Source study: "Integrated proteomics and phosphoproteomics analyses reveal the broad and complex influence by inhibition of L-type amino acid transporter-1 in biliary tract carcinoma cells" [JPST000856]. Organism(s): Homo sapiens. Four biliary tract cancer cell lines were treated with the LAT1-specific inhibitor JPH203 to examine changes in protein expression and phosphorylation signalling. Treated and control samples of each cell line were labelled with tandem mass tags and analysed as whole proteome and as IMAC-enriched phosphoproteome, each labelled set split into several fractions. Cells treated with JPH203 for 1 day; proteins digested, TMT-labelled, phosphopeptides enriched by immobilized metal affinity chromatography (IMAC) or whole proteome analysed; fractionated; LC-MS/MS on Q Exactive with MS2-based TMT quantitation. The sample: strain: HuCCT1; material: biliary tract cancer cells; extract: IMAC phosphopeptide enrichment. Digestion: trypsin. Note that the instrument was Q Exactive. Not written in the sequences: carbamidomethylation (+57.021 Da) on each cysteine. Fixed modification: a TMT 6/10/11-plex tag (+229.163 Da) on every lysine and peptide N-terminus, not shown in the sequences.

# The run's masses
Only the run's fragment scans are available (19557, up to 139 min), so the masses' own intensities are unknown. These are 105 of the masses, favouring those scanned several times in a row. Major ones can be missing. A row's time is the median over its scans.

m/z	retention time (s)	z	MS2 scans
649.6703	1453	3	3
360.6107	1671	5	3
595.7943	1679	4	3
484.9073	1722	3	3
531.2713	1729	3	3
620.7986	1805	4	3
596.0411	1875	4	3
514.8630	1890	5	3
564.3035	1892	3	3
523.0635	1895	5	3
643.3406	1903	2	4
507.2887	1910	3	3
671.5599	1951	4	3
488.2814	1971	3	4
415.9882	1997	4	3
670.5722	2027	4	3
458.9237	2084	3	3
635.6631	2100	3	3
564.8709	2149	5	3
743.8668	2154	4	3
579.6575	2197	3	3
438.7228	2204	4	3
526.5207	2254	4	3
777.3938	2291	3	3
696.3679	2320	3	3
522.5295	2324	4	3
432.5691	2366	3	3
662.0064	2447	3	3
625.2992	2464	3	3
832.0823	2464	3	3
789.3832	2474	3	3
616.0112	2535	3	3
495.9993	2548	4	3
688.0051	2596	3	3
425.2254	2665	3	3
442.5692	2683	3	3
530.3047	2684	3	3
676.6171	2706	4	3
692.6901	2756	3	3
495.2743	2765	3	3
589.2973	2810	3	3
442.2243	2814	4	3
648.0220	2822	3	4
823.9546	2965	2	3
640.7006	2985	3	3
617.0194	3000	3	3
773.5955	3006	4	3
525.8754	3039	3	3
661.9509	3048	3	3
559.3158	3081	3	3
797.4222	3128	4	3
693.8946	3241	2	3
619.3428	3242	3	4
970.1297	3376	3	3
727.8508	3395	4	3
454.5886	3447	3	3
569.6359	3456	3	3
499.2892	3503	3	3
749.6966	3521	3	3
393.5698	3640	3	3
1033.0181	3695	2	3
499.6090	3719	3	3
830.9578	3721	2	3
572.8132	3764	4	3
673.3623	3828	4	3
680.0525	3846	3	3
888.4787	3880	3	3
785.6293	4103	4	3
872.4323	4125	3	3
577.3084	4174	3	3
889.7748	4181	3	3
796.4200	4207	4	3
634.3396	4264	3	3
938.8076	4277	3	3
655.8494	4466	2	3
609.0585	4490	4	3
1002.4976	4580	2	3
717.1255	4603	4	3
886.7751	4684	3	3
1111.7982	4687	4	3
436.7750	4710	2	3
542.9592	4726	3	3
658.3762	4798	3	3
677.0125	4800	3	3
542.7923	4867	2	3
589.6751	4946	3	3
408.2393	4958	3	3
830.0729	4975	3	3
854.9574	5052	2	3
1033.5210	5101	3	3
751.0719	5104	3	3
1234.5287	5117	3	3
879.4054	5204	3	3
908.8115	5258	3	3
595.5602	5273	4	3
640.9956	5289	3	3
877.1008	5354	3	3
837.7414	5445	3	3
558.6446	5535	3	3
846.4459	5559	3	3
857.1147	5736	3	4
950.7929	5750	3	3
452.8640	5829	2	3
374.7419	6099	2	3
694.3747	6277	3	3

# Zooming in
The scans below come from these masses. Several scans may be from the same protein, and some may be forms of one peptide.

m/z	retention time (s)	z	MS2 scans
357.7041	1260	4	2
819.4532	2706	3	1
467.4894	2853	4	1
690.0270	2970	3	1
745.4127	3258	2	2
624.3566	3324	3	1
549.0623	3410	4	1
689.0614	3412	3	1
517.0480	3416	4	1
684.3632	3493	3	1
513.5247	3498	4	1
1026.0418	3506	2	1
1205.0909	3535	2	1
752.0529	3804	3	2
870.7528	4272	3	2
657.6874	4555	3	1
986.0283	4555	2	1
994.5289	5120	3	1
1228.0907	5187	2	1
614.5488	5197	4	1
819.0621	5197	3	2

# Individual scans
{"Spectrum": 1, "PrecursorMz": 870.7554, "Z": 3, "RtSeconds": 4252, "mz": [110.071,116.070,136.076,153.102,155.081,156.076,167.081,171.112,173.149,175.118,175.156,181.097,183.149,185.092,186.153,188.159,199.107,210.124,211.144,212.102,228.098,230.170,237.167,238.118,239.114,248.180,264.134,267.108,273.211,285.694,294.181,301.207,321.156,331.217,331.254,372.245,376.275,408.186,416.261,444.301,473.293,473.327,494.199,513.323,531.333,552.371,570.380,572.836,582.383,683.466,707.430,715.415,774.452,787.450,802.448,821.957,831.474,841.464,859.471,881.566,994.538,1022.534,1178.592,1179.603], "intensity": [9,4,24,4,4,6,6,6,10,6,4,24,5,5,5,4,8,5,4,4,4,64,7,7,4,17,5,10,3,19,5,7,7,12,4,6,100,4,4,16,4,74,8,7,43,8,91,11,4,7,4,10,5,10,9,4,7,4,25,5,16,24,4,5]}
Possible peptides:
* TLSPSSGYSSQS[+79.9663]GT[+79.9663]PTLPPK (30%)
* TLSPSSGYSS[+79.9663]QSGT[+79.9663]PTLPPK (25%)
* TLSPSSGYS[+79.9663]SQSGT[+79.9663]PTLPPK (20%)
* TLSPSSGYSS[+79.9663]QS[+79.9663]GTPTLPPK (10%)
Protein: NHS-like protein 3 (NHSL3, Q9P206)
Peak identities for the first candidate:
y1 376.275
y2 473.327
y2^2+ 237.167
y3 570.380
y3^2+ 285.694
y4 683.466
y6 881.566
b1 331.217
b2 444.301
b3 531.333
b5 715.415
b6 802.448
b7 859.471
b8 1022.534
y3-18 552.371
b3-18 513.323
b7-18 841.464
b10-18 1178.592
a6 774.452
a7 831.474
a8 994.538
internal-SP-18 167.081
internal-PT-28 171.112
internal-PT-18 181.097
internal-LP-28 183.149
internal-SP 185.092
internal-PT 199.107
internal-LP 211.144
imm Y 136.076
cleaved tag 230.170
b10-18 13C 1179.603

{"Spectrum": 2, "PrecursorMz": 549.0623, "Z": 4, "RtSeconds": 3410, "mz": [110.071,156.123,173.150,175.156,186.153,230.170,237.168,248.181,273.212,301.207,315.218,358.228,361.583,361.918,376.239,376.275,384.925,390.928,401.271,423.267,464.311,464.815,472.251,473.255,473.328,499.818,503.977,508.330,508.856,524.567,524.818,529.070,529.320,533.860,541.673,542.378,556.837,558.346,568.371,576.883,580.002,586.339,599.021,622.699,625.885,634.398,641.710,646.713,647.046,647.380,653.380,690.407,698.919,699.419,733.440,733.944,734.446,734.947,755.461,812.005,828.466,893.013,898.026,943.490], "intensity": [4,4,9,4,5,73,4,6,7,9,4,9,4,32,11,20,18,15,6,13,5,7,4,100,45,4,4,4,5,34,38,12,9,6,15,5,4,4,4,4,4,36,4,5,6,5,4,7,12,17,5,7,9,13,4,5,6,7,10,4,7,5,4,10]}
Possible peptides:
* AGDLLEDS[+79.9663]PKRPK (99%)
Protein: Hepatoma-derived growth factor (HDGF, P51858)
Peak identities:
y1 376.275
y2 473.328
y2^2+ 237.168
y3^2+ 315.218
y5^2+ 542.378
y5^3+ 361.918
b1 301.207
b2 358.228
b3 473.255
b4 586.339
b5 699.419
b6 828.466
b7 943.490
y5-17^2+ 533.860
y6-98^2+ 576.883
y7-98^2+ 634.398
y8-98^2+ 698.919
y9-98^2+ 755.461
y10-98^2+ 812.005
y12-98^2+ 898.026
a1 273.212
a4 558.346
parent-98^4+ 524.567
cleaved tag 230.170
parent-98^4+ 13C 524.818

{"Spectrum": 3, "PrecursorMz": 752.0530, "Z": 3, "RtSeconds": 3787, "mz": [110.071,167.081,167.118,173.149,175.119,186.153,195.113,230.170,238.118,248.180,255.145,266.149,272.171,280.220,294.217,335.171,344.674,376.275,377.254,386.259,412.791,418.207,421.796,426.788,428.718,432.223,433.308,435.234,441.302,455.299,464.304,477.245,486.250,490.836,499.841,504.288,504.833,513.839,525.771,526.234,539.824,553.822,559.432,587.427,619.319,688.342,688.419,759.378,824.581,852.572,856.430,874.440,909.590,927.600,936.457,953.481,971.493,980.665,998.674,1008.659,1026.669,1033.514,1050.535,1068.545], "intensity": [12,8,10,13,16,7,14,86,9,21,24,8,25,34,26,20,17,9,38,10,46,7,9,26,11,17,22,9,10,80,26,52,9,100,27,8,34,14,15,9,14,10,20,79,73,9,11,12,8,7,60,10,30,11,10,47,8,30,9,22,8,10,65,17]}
Possible peptides:
* KPS[+79.9663]VGVPPPAS[+79.9663]PSYPR (99%)
Protein: NHS-like protein 3 (NHSL3, Q9P206)
Peak identities:
y1 175.119
y2 272.171
y3 435.234
y5 619.319
y9^2+ 526.234
b1 587.427
b1^2+ 294.217
b5^2+ 504.288
b6^2+ 553.822
y2-17 255.145
y3-17 418.207
y6-98 688.342
y6-98^2+ 344.674
y7-98 759.378
y8-98 856.430
y8-98^2+ 428.718
y9-98 953.481
y9-98^2+ 477.245
y10-98 1050.535
y10-98^2+ 525.771
b3-98^2+ 377.254
b4-98 852.572
b4-98^2+ 426.788
b5-98 909.590
b5-98^2+ 455.299
b6-98 1008.659
b6-98^2+ 504.833
a1 559.432
internal-PP-28 167.118
internal-PP 195.113
internal-PPA 266.149
cleaved tag 230.170

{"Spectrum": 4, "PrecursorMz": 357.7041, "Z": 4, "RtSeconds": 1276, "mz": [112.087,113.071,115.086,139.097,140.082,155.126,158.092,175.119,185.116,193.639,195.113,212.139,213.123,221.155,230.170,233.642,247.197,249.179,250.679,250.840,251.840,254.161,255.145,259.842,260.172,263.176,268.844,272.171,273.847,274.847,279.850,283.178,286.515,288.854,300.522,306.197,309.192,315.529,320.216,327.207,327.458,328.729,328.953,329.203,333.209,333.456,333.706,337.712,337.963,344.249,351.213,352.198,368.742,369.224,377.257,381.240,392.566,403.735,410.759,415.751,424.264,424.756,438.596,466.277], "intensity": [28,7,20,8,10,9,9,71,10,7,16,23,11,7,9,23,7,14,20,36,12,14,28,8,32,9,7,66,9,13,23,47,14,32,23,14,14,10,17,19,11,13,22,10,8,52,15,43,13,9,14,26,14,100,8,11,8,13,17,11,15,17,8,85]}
Possible peptides:
* RRPRS[+79.9663]PPPR (99%)
Protein: Prickle planar cell polarity protein 3 (PRICKLE3, O43900)
Peak identities:
y1 175.119
y2 272.171
y3 369.224
y3^2+ 185.116
y4 466.277
y4^2+ 233.642
b1^2+ 193.639
b3^2+ 320.216
y1-17 158.092
y2-18 254.161
y2-17 255.145
y3-18 351.213
y3-17 352.198
b2-17^2+ 263.176
parent-98^4+ 333.209
imm R-17 112.087
cleaved tag 230.170

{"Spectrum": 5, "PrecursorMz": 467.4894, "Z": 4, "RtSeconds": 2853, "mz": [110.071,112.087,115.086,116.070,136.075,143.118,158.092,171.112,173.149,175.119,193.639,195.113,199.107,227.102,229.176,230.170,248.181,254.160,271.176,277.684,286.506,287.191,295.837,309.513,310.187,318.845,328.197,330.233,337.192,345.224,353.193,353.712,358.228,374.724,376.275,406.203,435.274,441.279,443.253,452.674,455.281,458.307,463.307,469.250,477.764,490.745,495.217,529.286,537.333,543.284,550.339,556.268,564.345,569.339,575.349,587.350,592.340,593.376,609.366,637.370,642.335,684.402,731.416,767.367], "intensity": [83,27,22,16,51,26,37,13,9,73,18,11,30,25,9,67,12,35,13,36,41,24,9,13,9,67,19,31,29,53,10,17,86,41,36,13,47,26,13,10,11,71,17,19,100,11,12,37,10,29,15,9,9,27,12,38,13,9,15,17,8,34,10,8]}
Possible peptides:
* GAPHRHS[+79.9663]MPELGLR (99%)
Protein: Prickle planar cell polarity protein 3 (PRICKLE3, O43900)
Peak identities:
y1 175.119
y3 345.224
y4 458.307
y5 587.350
y6 684.402
b1 287.191
b2 358.228
b3 455.281
b4 592.340
b5^2+ 374.724
b6^2+ 443.253
b6^3+ 295.837
y1-17 158.092
y2-17 271.176
y3-17 328.197
y4-17 441.279
y5-18 569.339
b5-17 731.416
b7-98^2+ 477.764
b8-98^2+ 543.284
a2 330.233
a4 564.345
internal-LG-28 143.118
internal-LG 171.112
internal-PE-28 199.107
internal-PE 227.102
imm H 110.071
imm R-17 112.087
cleaved tag 230.170

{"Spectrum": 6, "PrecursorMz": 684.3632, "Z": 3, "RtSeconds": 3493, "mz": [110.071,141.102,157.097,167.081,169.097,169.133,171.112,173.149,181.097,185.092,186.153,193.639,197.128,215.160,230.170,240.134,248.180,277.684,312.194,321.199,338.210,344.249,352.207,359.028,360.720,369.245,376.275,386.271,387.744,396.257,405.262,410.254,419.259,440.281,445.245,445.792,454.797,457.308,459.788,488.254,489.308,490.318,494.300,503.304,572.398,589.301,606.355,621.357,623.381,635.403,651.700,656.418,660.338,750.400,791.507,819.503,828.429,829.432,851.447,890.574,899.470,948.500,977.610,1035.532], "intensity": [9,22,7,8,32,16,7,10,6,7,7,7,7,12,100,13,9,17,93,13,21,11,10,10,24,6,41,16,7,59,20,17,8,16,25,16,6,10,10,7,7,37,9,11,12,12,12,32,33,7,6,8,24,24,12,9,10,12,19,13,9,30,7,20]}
Possible peptides:
* RAPS[+79.9663]PVVSPTEMNK (99%)
Protein: SH3 and multiple ankyrin repeat domains protein 2 (SHANK2, Q9UPX8)
Peak identities:
y1 376.275
y2 490.318
y3 621.357
y4 750.400
y5 851.447
y6 948.500
y7 1035.532
b1 386.271
b1^2+ 193.639
b2 457.308
b3^2+ 277.684
b2-17 440.281
b4-98 623.381
b4-98^2+ 312.194
b5-98^2+ 360.720
b6-98 819.503
b6-18 899.470
b6-98^2+ 410.254
b7-98^2+ 459.788
b8-98^2+ 503.304
parent-98^3+ 651.700
internal-AP-28 141.102
internal-SP-28 157.097
internal-SP-18 167.081
internal-AP 169.097
internal-PV-28 169.133
internal-SP 185.092
internal-PV 197.128
cleaved tag 230.170

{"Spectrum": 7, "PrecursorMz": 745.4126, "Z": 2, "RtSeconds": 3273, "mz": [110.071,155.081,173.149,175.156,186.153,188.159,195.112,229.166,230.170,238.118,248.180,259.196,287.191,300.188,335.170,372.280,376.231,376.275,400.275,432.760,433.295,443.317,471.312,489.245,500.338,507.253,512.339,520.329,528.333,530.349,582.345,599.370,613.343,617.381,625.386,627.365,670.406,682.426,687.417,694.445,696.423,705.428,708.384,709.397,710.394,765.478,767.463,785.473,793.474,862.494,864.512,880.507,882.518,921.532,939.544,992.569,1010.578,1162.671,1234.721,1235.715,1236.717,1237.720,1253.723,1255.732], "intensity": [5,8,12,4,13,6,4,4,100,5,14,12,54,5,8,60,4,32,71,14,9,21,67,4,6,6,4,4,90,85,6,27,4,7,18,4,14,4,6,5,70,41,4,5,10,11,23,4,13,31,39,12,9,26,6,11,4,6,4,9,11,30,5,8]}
Possible peptides:
* GLAGPPAS[+79.9663]PGK (99%)
Protein: NHS-like protein 3 (NHSL3, Q9P206)
Peak identities:
y1 376.275
y2 433.295
y3 530.349
b1 287.191
b2 400.275
b3 471.312
b4 528.333
b5 625.386
b7 793.474
y3-18 512.339
y4-98 599.370
y5-98 670.406
y6-98 767.463
y7-98 864.512
y7-98^2+ 432.760
y8-98 921.532
y9-98 992.569
b8-98 862.494
a1 259.196
a2 372.280
a3 443.317
a4 500.338
a7 765.478
parent-98^2+ 696.423
internal-GP 155.081
internal-PP 195.112
cleaved tag 230.170

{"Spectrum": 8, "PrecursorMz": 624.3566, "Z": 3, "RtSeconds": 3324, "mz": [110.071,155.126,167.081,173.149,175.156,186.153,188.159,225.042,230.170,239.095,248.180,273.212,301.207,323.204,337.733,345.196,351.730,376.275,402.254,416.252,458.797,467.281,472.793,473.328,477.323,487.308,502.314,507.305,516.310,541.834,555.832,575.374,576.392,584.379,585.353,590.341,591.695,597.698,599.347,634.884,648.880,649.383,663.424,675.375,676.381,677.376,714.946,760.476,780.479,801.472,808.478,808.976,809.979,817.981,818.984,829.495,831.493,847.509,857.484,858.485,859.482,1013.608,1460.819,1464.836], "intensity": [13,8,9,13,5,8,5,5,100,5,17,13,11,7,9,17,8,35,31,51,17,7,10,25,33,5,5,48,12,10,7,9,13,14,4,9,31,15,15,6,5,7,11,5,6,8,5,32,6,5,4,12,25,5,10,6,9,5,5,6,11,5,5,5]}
Possible peptides:
* DKEIS[+79.9663]PSVTK (99%)
Protein: RING1 and YY1-binding protein (RYBP, Q8N488)
Peak identities:
y1 376.275
y2 477.323
y3 576.392
y4 663.424
y5 760.476
b1 345.196
b2^2+ 351.730
b3 831.493
b3^2+ 416.252
b4^2+ 472.793
y6-98 829.495
y9-98^2+ 714.946
b5-98 1013.608
b5-98^2+ 507.305
b6-98^2+ 555.832
b7-98^2+ 599.347
b8-98^2+ 648.880
parent-98^3+ 591.695
cleaved tag 230.170
b8-98^2+ 13C 649.383

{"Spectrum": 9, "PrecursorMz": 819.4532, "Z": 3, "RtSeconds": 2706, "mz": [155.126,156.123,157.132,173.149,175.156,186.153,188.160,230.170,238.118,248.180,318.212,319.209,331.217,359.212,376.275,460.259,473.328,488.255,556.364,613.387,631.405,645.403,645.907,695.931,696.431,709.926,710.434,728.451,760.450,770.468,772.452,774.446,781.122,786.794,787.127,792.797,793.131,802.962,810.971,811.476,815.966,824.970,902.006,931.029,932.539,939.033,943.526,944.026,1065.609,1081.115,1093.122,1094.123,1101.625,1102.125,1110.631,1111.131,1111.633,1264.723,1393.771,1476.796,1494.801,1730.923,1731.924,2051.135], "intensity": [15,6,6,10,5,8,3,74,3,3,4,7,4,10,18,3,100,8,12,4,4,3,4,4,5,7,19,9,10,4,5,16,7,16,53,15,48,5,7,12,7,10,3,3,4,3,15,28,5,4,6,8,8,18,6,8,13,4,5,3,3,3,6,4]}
Possible peptides:
* EESKKEETPGT[+79.9663]PK (85%)
* EESKKEET[+79.9663]PGTPK (15%)
Protein: Translocation protein SEC62 (SEC62, Q99442)
Peak identities for the first candidate:
y1 376.275
y2 473.328
b1 359.212
b2 488.255
b4 932.539
b5^2+ 645.403
b6^2+ 709.926
b7^2+ 774.446
b8^2+ 824.970
b10^2+ 902.006
y3-98 556.364
y4-98 613.387
y5-98 710.434
b8-18^2+ 815.966
b11-98^2+ 943.526
a1 331.217
a2 460.259
parent-98^3+ 786.794
cleaved tag 230.170
b5^2+ 13C 645.907
b11-98^2+ 13C 944.026

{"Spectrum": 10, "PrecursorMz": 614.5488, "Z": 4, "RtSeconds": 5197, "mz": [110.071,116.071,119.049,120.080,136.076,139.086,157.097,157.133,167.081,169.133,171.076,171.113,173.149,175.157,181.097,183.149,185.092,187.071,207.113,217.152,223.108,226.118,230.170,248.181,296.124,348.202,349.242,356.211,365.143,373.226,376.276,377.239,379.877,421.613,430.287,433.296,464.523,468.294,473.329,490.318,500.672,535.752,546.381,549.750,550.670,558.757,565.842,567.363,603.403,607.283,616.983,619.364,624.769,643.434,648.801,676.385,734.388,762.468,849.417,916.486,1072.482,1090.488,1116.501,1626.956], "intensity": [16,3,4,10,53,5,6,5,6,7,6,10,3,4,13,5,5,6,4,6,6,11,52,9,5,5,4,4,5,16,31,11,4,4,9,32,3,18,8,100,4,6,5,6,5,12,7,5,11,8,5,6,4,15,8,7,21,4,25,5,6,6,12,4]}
Possible peptides:
* FLEDDTS[+79.9663]DPTYTSALGGK (20%)
* FLEDDTSDPTYT[+79.9663]SALGGK (15%)
* FLEDDTSDPTY[+79.9663]TSALGGK (15%)
* FLEDDTSDPTYTS[+79.9663]ALGGK (15%)
Protein: Ephrin type-B receptor 2 (EPHB2, P29323), if the peptide is right
Peak identities for the first candidate:
y1 376.276
y2 433.296
y2^2+ 217.152
y4 603.403
b1 377.239
b2 490.318
b3 619.364
b4 734.388
b5 849.417
a1 349.242
internal-LG 171.113
imm F 120.080
imm Y 136.076
cleaved tag 230.170

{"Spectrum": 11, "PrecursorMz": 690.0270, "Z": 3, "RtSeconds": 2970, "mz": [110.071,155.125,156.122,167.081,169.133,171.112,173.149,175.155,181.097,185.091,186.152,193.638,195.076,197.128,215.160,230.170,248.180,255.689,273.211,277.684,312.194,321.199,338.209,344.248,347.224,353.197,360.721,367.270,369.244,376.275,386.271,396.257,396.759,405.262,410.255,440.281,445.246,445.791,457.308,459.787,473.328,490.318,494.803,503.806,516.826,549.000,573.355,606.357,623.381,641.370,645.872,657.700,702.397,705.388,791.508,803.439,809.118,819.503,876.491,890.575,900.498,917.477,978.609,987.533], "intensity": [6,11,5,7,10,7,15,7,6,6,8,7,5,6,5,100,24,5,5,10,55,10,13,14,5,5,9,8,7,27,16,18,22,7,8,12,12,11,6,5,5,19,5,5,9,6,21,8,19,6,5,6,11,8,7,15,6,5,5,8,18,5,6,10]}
Possible peptides:
* RAPS[+79.9663]PVVSPTEM[+15.9949]NK picked at isotope +1 (98%)
Protein: SH3 and multiple ankyrin repeat domains protein 2 (SHANK2, Q9UPX8)
Peak identities:
y1 376.275
y2 490.318
b1 386.271
b1^2+ 193.638
b2 457.308
b3^2+ 277.684
b6 917.477
y3-64 573.355
y4-64 702.397
y5-64 803.439
y6-64 900.498
y7-64 987.533
b2-17 440.281
b4-98 623.381
b4-98^2+ 312.194
b5-98^2+ 360.721
b6-98 819.503
b6-98^2+ 410.255
b7-98^2+ 459.787
cleaved tag 230.170

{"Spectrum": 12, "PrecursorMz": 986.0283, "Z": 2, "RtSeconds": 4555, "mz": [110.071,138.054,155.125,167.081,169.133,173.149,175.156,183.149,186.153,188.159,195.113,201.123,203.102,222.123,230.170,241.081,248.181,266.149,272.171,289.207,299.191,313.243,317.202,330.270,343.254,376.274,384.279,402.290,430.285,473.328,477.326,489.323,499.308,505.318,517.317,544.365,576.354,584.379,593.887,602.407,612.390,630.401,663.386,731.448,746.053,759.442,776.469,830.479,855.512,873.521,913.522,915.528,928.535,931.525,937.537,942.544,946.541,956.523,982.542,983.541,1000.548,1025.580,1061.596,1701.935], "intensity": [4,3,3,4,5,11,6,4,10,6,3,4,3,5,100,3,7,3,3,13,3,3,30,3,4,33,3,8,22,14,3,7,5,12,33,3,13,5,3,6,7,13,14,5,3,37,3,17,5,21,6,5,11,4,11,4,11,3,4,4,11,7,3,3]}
Possible peptides:
* SLSLEATS[+79.9663]PLSAEK (98%)
Protein: Partner and localizer of BRCA2 (PALB2, Q86YC2)
Peak identities:
y1 376.274
y2 505.318
y3 576.354
y4 663.386
y5 776.469
y6 873.521
b1 317.202
b2 430.285
b3 517.317
b4 630.401
b5 759.442
b6 830.479
b7 931.525
y6-18 855.512
y7-98 942.544
b3-18 499.308
b4-18 612.390
b7-18 913.522
b8-98 1000.548
a1 289.207
a2 402.290
a3 489.323
a4 602.407
a5 731.448
internal-LS 201.123
cleaved tag 230.170

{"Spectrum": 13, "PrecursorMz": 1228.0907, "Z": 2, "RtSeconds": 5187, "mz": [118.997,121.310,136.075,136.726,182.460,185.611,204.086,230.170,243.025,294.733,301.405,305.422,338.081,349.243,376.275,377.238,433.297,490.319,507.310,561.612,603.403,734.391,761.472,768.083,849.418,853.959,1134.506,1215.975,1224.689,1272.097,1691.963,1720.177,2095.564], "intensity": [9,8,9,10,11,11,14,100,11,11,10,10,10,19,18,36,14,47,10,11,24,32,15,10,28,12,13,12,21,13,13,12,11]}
Possible peptides:
* FLEDDTS[+79.9663]DPTYTSALGGK (45%)
* FLEDDT[+79.9663]SDPTYTSALGGK (35%)
* FLEDDTSDPTYT[+79.9663]SALGGK (5%)
* FLEDDTSDPT[+79.9663]YTSALGGK (5%)
Protein: Ephrin type-B receptor 2 (EPHB2, P29323)
Peak identities for the first candidate:
y1 376.275
y2 433.297
y4 603.403
y6 761.472
b1 377.238
b2 490.319
b4 734.391
b5 849.418
b8-98 1134.506
a1 349.243
imm Y 136.075
cleaved tag 230.170

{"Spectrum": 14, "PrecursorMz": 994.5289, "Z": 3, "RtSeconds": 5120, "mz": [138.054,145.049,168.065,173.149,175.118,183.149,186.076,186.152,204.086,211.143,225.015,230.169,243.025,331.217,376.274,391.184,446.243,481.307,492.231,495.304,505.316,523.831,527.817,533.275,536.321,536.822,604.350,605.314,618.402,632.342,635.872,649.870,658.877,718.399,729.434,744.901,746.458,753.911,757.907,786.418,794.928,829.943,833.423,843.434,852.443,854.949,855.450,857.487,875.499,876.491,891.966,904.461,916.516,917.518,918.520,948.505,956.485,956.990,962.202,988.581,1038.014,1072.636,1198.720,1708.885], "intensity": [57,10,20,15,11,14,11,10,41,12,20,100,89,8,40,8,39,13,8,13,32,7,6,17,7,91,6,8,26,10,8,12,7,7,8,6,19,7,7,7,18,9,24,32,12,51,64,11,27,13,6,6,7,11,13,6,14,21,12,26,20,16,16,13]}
Possible peptides:
* TDSVKT[+79.9663]PESEGNPLLEQLEK (99%)
Protein: Jun dimerization protein 2 (JDP2, Q8WYK2)
Peak identities:
y1 376.274
y2 505.316
y3 618.402
y4 746.458
y5 875.499
y6 988.581
y8 1198.720
b1 331.217
b2 446.243
b3 533.275
b4 632.342
b5^2+ 495.304
y4-17 729.434
y5-18 857.487
b6-98 1072.636
b6-98^2+ 536.822
b8-98^2+ 649.870
b10-98^2+ 757.907
b11-98^2+ 786.418
b12-98^2+ 843.434
b13-98^2+ 891.966
b14-98^2+ 948.505
a4 604.350
cleaved tag 230.169

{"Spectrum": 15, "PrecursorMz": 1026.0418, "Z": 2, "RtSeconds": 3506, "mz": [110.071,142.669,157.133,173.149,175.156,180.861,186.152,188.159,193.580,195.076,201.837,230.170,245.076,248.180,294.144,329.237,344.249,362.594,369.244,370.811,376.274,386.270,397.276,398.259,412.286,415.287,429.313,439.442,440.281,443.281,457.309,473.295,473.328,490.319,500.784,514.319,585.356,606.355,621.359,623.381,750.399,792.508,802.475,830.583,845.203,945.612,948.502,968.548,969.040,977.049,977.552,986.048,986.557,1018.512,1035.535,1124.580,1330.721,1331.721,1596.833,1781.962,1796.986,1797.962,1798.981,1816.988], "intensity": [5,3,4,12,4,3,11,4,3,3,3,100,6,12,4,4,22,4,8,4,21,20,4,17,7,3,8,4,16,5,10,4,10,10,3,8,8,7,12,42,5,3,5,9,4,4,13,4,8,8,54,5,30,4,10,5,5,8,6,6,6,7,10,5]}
The same neutral mass as scan 6, at another charge and at about the same time. The peaks in common include that scan's b1, b2, y1, y2, y3, y4, y6 and y7.
Possible peptides:
* RAPS[+79.9663]PVVSPTEMNK (99%)
Protein: SH3 and multiple ankyrin repeat domains protein 2 (SHANK2, Q9UPX8)
Peak identities:
y1 376.274
y2 490.319
y3 621.359
y4 750.399
y6 948.502
y7 1035.535
y10 1330.721
b1 386.270
b2 457.309
y2-17 473.295
y7-17 1018.512
b2-17 440.281
b4-98 623.381
a2 429.313
parent-98^2+ 977.049
cleaved tag 230.170
y10 13C 1331.721

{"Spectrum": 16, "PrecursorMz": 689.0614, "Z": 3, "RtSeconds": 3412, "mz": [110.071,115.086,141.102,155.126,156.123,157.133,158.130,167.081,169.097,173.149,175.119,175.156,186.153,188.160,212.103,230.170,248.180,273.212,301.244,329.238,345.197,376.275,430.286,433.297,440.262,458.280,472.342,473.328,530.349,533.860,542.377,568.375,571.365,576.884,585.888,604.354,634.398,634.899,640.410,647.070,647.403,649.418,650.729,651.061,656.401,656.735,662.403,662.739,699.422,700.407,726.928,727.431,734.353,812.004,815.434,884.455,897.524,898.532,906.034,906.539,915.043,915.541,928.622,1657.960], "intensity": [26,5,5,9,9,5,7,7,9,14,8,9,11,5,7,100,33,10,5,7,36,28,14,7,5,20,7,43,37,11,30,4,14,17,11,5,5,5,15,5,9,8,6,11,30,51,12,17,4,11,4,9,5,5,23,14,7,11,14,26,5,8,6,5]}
Relative to scan 2, the neutral mass is about 128.06 Da lighter. Recurring here: that scan's y1, y2 and y5^2+. Shifted by that mass: scan 2's b3 to 345.197 (b1 here), b4 to 458.280 (b2 here), b5 to 571.365 (b3 here), b6 to 700.407 (b4 here), b7 to 815.434 (b5 here).
Possible peptides:
* DLLEDS[+79.9663]PKRPK (99%)
Protein: Hepatoma-derived growth factor (HDGF, P51858)
Peak identities:
y1 376.275
y2 473.328
y5^2+ 542.377
b1 345.197
b2 458.280
b3 571.365
b4 700.407
b5 815.434
y5-17^2+ 533.860
y6-98^2+ 576.884
y7-98^2+ 634.398
y10-98^2+ 812.004
b6-98 884.455
a2 430.286
parent-98^3+ 656.401
cleaved tag 230.170
y7-98^2+ 13C 634.899
parent-98^3+ 13C 656.735

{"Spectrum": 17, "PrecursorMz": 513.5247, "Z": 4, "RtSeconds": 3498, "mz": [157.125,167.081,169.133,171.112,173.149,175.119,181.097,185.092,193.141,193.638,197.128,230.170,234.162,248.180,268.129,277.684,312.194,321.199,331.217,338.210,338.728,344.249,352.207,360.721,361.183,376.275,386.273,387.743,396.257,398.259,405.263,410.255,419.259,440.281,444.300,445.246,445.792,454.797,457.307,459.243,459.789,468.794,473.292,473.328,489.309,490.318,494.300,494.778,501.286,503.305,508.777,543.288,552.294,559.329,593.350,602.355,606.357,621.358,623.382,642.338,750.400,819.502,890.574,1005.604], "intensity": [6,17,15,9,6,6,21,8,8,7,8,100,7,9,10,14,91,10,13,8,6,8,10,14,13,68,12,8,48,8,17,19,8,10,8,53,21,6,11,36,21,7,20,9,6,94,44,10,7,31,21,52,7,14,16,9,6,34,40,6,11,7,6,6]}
The same neutral mass as scan 15, in a different charge state and at about the same time. The peaks in common include scan 15's b1, b2, y1, y2, y3 and y4.
Possible peptides:
* RAPS[+79.9663]PVVSPTEMNK (99%)
Protein: SH3 and multiple ankyrin repeat domains protein 2 (SHANK2, Q9UPX8)
Peak identities:
y1 376.275
y2 490.318
y3 621.358
y4 750.400
b1 386.273
b1^2+ 193.638
b2 457.307
b3^2+ 277.684
b4^2+ 361.183
b6^2+ 459.243
b7^2+ 508.777
b8^2+ 552.294
y2-17 473.292
b2-17 440.281
b4-98 623.382
b4-98^2+ 312.194
b5-98^2+ 360.721
b6-98 819.502
b6-98^2+ 410.255
b7-98^2+ 459.789
b8-98 1005.604
b8-98^2+ 503.305
b8-18^2+ 543.288
b10-98^2+ 602.355
b10-18^2+ 642.338
internal-SP-18 167.081
internal-PV-28 169.133
internal-SP 185.092
internal-PV 197.128
cleaved tag 230.170

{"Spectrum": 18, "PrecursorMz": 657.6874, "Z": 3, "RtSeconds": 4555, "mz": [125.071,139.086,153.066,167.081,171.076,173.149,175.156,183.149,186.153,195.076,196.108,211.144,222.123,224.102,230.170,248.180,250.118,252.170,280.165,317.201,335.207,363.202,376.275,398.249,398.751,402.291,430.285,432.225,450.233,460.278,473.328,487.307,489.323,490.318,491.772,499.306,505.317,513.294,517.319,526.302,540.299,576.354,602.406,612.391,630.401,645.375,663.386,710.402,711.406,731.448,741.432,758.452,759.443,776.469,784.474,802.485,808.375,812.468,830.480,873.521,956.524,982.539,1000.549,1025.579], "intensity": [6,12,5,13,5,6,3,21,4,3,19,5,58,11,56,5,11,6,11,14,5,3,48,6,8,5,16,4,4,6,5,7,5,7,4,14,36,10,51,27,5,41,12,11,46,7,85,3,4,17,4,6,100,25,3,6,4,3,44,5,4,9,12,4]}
Same neutral mass as scan 12, at another charge and at about the same time. Recurring here: that scan's b5, b6, y1, y2, y3, y4, y5 and y6.
Possible peptides:
* SLSLEATS[+79.9663]PLSAEK (85%)
* SLSLEAT[+79.9663]SPLSAEK (15%)
Protein: Partner and localizer of BRCA2 (PALB2, Q86YC2)
Peak identities for the first candidate:
y1 376.275
y2 505.317
y3 576.354
y4 663.386
y5 776.469
y6 873.521
b1 317.201
b2 430.285
b3 517.319
b4 630.401
b5 759.443
b6 830.480
y2-18 487.307
y3-17^2+ 280.165
y4-18 645.375
y5-18 758.452
b3-18 499.306
b4-18 612.391
b5-18 741.432
b6-18 812.468
b8-98 1000.549
a2 402.291
a3 489.323
a4 602.406
a5 731.448
a6 802.485
internal-PL-28 183.149
internal-PL 211.144
cleaved tag 230.170

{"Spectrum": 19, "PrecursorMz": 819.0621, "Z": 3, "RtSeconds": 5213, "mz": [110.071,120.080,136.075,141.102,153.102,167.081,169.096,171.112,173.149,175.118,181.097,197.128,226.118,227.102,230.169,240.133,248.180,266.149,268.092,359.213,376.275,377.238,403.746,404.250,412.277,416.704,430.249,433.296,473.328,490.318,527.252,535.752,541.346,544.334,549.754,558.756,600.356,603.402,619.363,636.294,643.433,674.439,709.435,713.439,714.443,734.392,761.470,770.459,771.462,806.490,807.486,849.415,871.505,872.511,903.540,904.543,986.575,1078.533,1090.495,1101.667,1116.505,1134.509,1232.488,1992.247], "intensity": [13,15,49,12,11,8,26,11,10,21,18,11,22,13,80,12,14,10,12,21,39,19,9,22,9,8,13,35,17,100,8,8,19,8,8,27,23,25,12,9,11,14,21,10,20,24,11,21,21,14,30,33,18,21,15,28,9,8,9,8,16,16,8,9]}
Possible peptides:
* FLEDDT[+79.9663]SDPTYTSALGGK (50%)
* FLEDDTS[+79.9663]DPTYTSALGGK (45%)
Protein: Ephrin type-B receptor 2 (EPHB2, P29323)
Peak identities for the first candidate:
y1 376.275
y2 433.296
y4 603.402
y5 674.439
y6 761.470
b1 377.238
b2 490.318
b3 619.363
b4 734.392
b5 849.415
b8 1232.488
b8-98 1134.509
imm F 120.080
imm Y 136.075
cleaved tag 230.169

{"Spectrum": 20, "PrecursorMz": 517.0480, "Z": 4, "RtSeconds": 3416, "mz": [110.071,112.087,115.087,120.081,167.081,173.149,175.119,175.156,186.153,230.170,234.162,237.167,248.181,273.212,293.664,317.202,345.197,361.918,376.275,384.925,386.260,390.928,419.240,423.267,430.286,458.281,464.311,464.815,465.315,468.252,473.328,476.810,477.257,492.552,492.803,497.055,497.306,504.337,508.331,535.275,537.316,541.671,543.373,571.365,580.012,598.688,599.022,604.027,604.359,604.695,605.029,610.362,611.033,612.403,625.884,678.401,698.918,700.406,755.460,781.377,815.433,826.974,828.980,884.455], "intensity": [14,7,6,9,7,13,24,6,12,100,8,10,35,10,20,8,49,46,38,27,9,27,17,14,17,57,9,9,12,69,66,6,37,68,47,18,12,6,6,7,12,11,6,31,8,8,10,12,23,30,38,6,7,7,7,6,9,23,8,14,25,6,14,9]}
Same neutral mass as scan 16, in a different charge state and at about the same time. The peaks in common include that scan's b1, b2, b3, b4, b5, y1 and y2.
Possible peptides:
* DLLEDS[+79.9663]PKRPK (99%)
Protein: Hepatoma-derived growth factor (HDGF, P51858)
Peak identities:
y1 376.275
y2 473.328
y2^2+ 237.167
y5^3+ 361.918
b1 345.197
b2 458.281
b3 571.365
b4 700.406
b5 815.433
y3-17 612.403
y8-98^2+ 698.918
y9-98^2+ 755.460
b6-98 884.455
a1 317.202
a2 430.286
a3 543.373
parent-98^4+ 492.552
imm R-17 112.087
cleaved tag 230.170
parent-98^4+ 13C 492.803

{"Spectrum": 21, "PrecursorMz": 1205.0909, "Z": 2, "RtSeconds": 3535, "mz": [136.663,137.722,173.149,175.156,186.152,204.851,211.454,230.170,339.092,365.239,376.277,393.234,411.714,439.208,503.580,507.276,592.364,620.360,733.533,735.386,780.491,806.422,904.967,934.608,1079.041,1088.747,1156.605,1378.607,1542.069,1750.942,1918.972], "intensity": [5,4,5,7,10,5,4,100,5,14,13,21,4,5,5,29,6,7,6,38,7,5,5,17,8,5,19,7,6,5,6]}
Possible peptides:
* YNLDAS[+79.9663]EEEDSNKK (98%)
Protein: Zinc finger Ran-binding domain-containing protein 2 (ZRANB2, O95218)
Peak identities:
y1 376.277
y2 733.533
y4 934.608
b1 393.234
b2 507.276
b3 620.360
b4 735.386
b5 806.422
y13-98 1918.972
a1 365.239
a3 592.364
cleaved tag 230.170

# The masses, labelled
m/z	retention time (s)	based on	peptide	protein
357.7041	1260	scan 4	RRPRS[+79.9663]PPPR	PRICKLE3
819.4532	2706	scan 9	EESKKEETPGT[+79.9663]PK (site uncertain)	SEC62
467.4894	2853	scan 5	GAPHRHS[+79.9663]MPELGLR	PRICKLE3
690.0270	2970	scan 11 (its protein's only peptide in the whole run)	RAPS[+79.9663]PVVSPTEM[+15.9949]NK picked at isotope +1	SHANK2 (rests on one peptide)
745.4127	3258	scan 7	GLAGPPAS[+79.9663]PGK	NHSL3
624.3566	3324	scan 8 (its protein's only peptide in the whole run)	DKEIS[+79.9663]PSVTK	RYBP (rests on one peptide)
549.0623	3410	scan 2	AGDLLEDS[+79.9663]PKRPK	HDGF
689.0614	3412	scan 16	DLLEDS[+79.9663]PKRPK	HDGF
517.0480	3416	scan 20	DLLEDS[+79.9663]PKRPK	HDGF
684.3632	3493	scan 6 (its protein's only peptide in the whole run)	RAPS[+79.9663]PVVSPTEMNK	SHANK2 (rests on one peptide)
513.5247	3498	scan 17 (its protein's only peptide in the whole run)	RAPS[+79.9663]PVVSPTEMNK	SHANK2 (rests on one peptide)
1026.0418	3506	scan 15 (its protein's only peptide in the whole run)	RAPS[+79.9663]PVVSPTEMNK	SHANK2 (rests on one peptide)
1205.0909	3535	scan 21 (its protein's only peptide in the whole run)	YNLDAS[+79.9663]EEEDSNKK	ZRANB2 (rests on one peptide)
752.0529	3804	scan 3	KPS[+79.9663]VGVPPPAS[+79.9663]PSYPR	NHSL3
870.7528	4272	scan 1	TLSPSSGYSSQS[+79.9663]GT[+79.9663]PTLPPK (site uncertain)	NHSL3
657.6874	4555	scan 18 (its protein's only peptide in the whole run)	SLSLEATS[+79.9663]PLSAEK (site uncertain)	PALB2 (rests on one peptide)
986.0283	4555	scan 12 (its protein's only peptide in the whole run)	SLSLEATS[+79.9663]PLSAEK	PALB2 (rests on one peptide)
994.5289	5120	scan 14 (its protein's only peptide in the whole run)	TDSVKT[+79.9663]PESEGNPLLEQLEK	JDP2 (rests on one peptide)
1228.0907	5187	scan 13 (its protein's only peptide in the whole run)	FLEDDTS[+79.9663]DPTYTSALGGK (site uncertain)	EPHB2 (rests on one peptide)
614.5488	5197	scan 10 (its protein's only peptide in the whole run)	FLEDDTS[+79.9663]DPTYTSALGGK (only a guess)	EPHB2, if the peptide is right (rests on one peptide)
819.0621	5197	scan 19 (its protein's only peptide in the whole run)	FLEDDT[+79.9663]SDPTYTSALGGK (site uncertain)	EPHB2 (rests on one peptide)

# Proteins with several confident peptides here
- Scans 1, 3 and 7: 3 peptides of NHS-like protein 3 (NHSL3, Q9P206). These scans cover residues 518-548 and 969-984 of its 1035 residues.
- Scans 2, 16 and 20: 2 peptides of Hepatoma-derived growth factor (HDGF, P51858). These scans cover residues 158-170 of its 240 residues.
- Scans 4 and 5: 2 peptides of Prickle planar cell polarity protein 3 (PRICKLE3, O43900). These scans cover residues 431-444 and 498-506 of its 615 residues.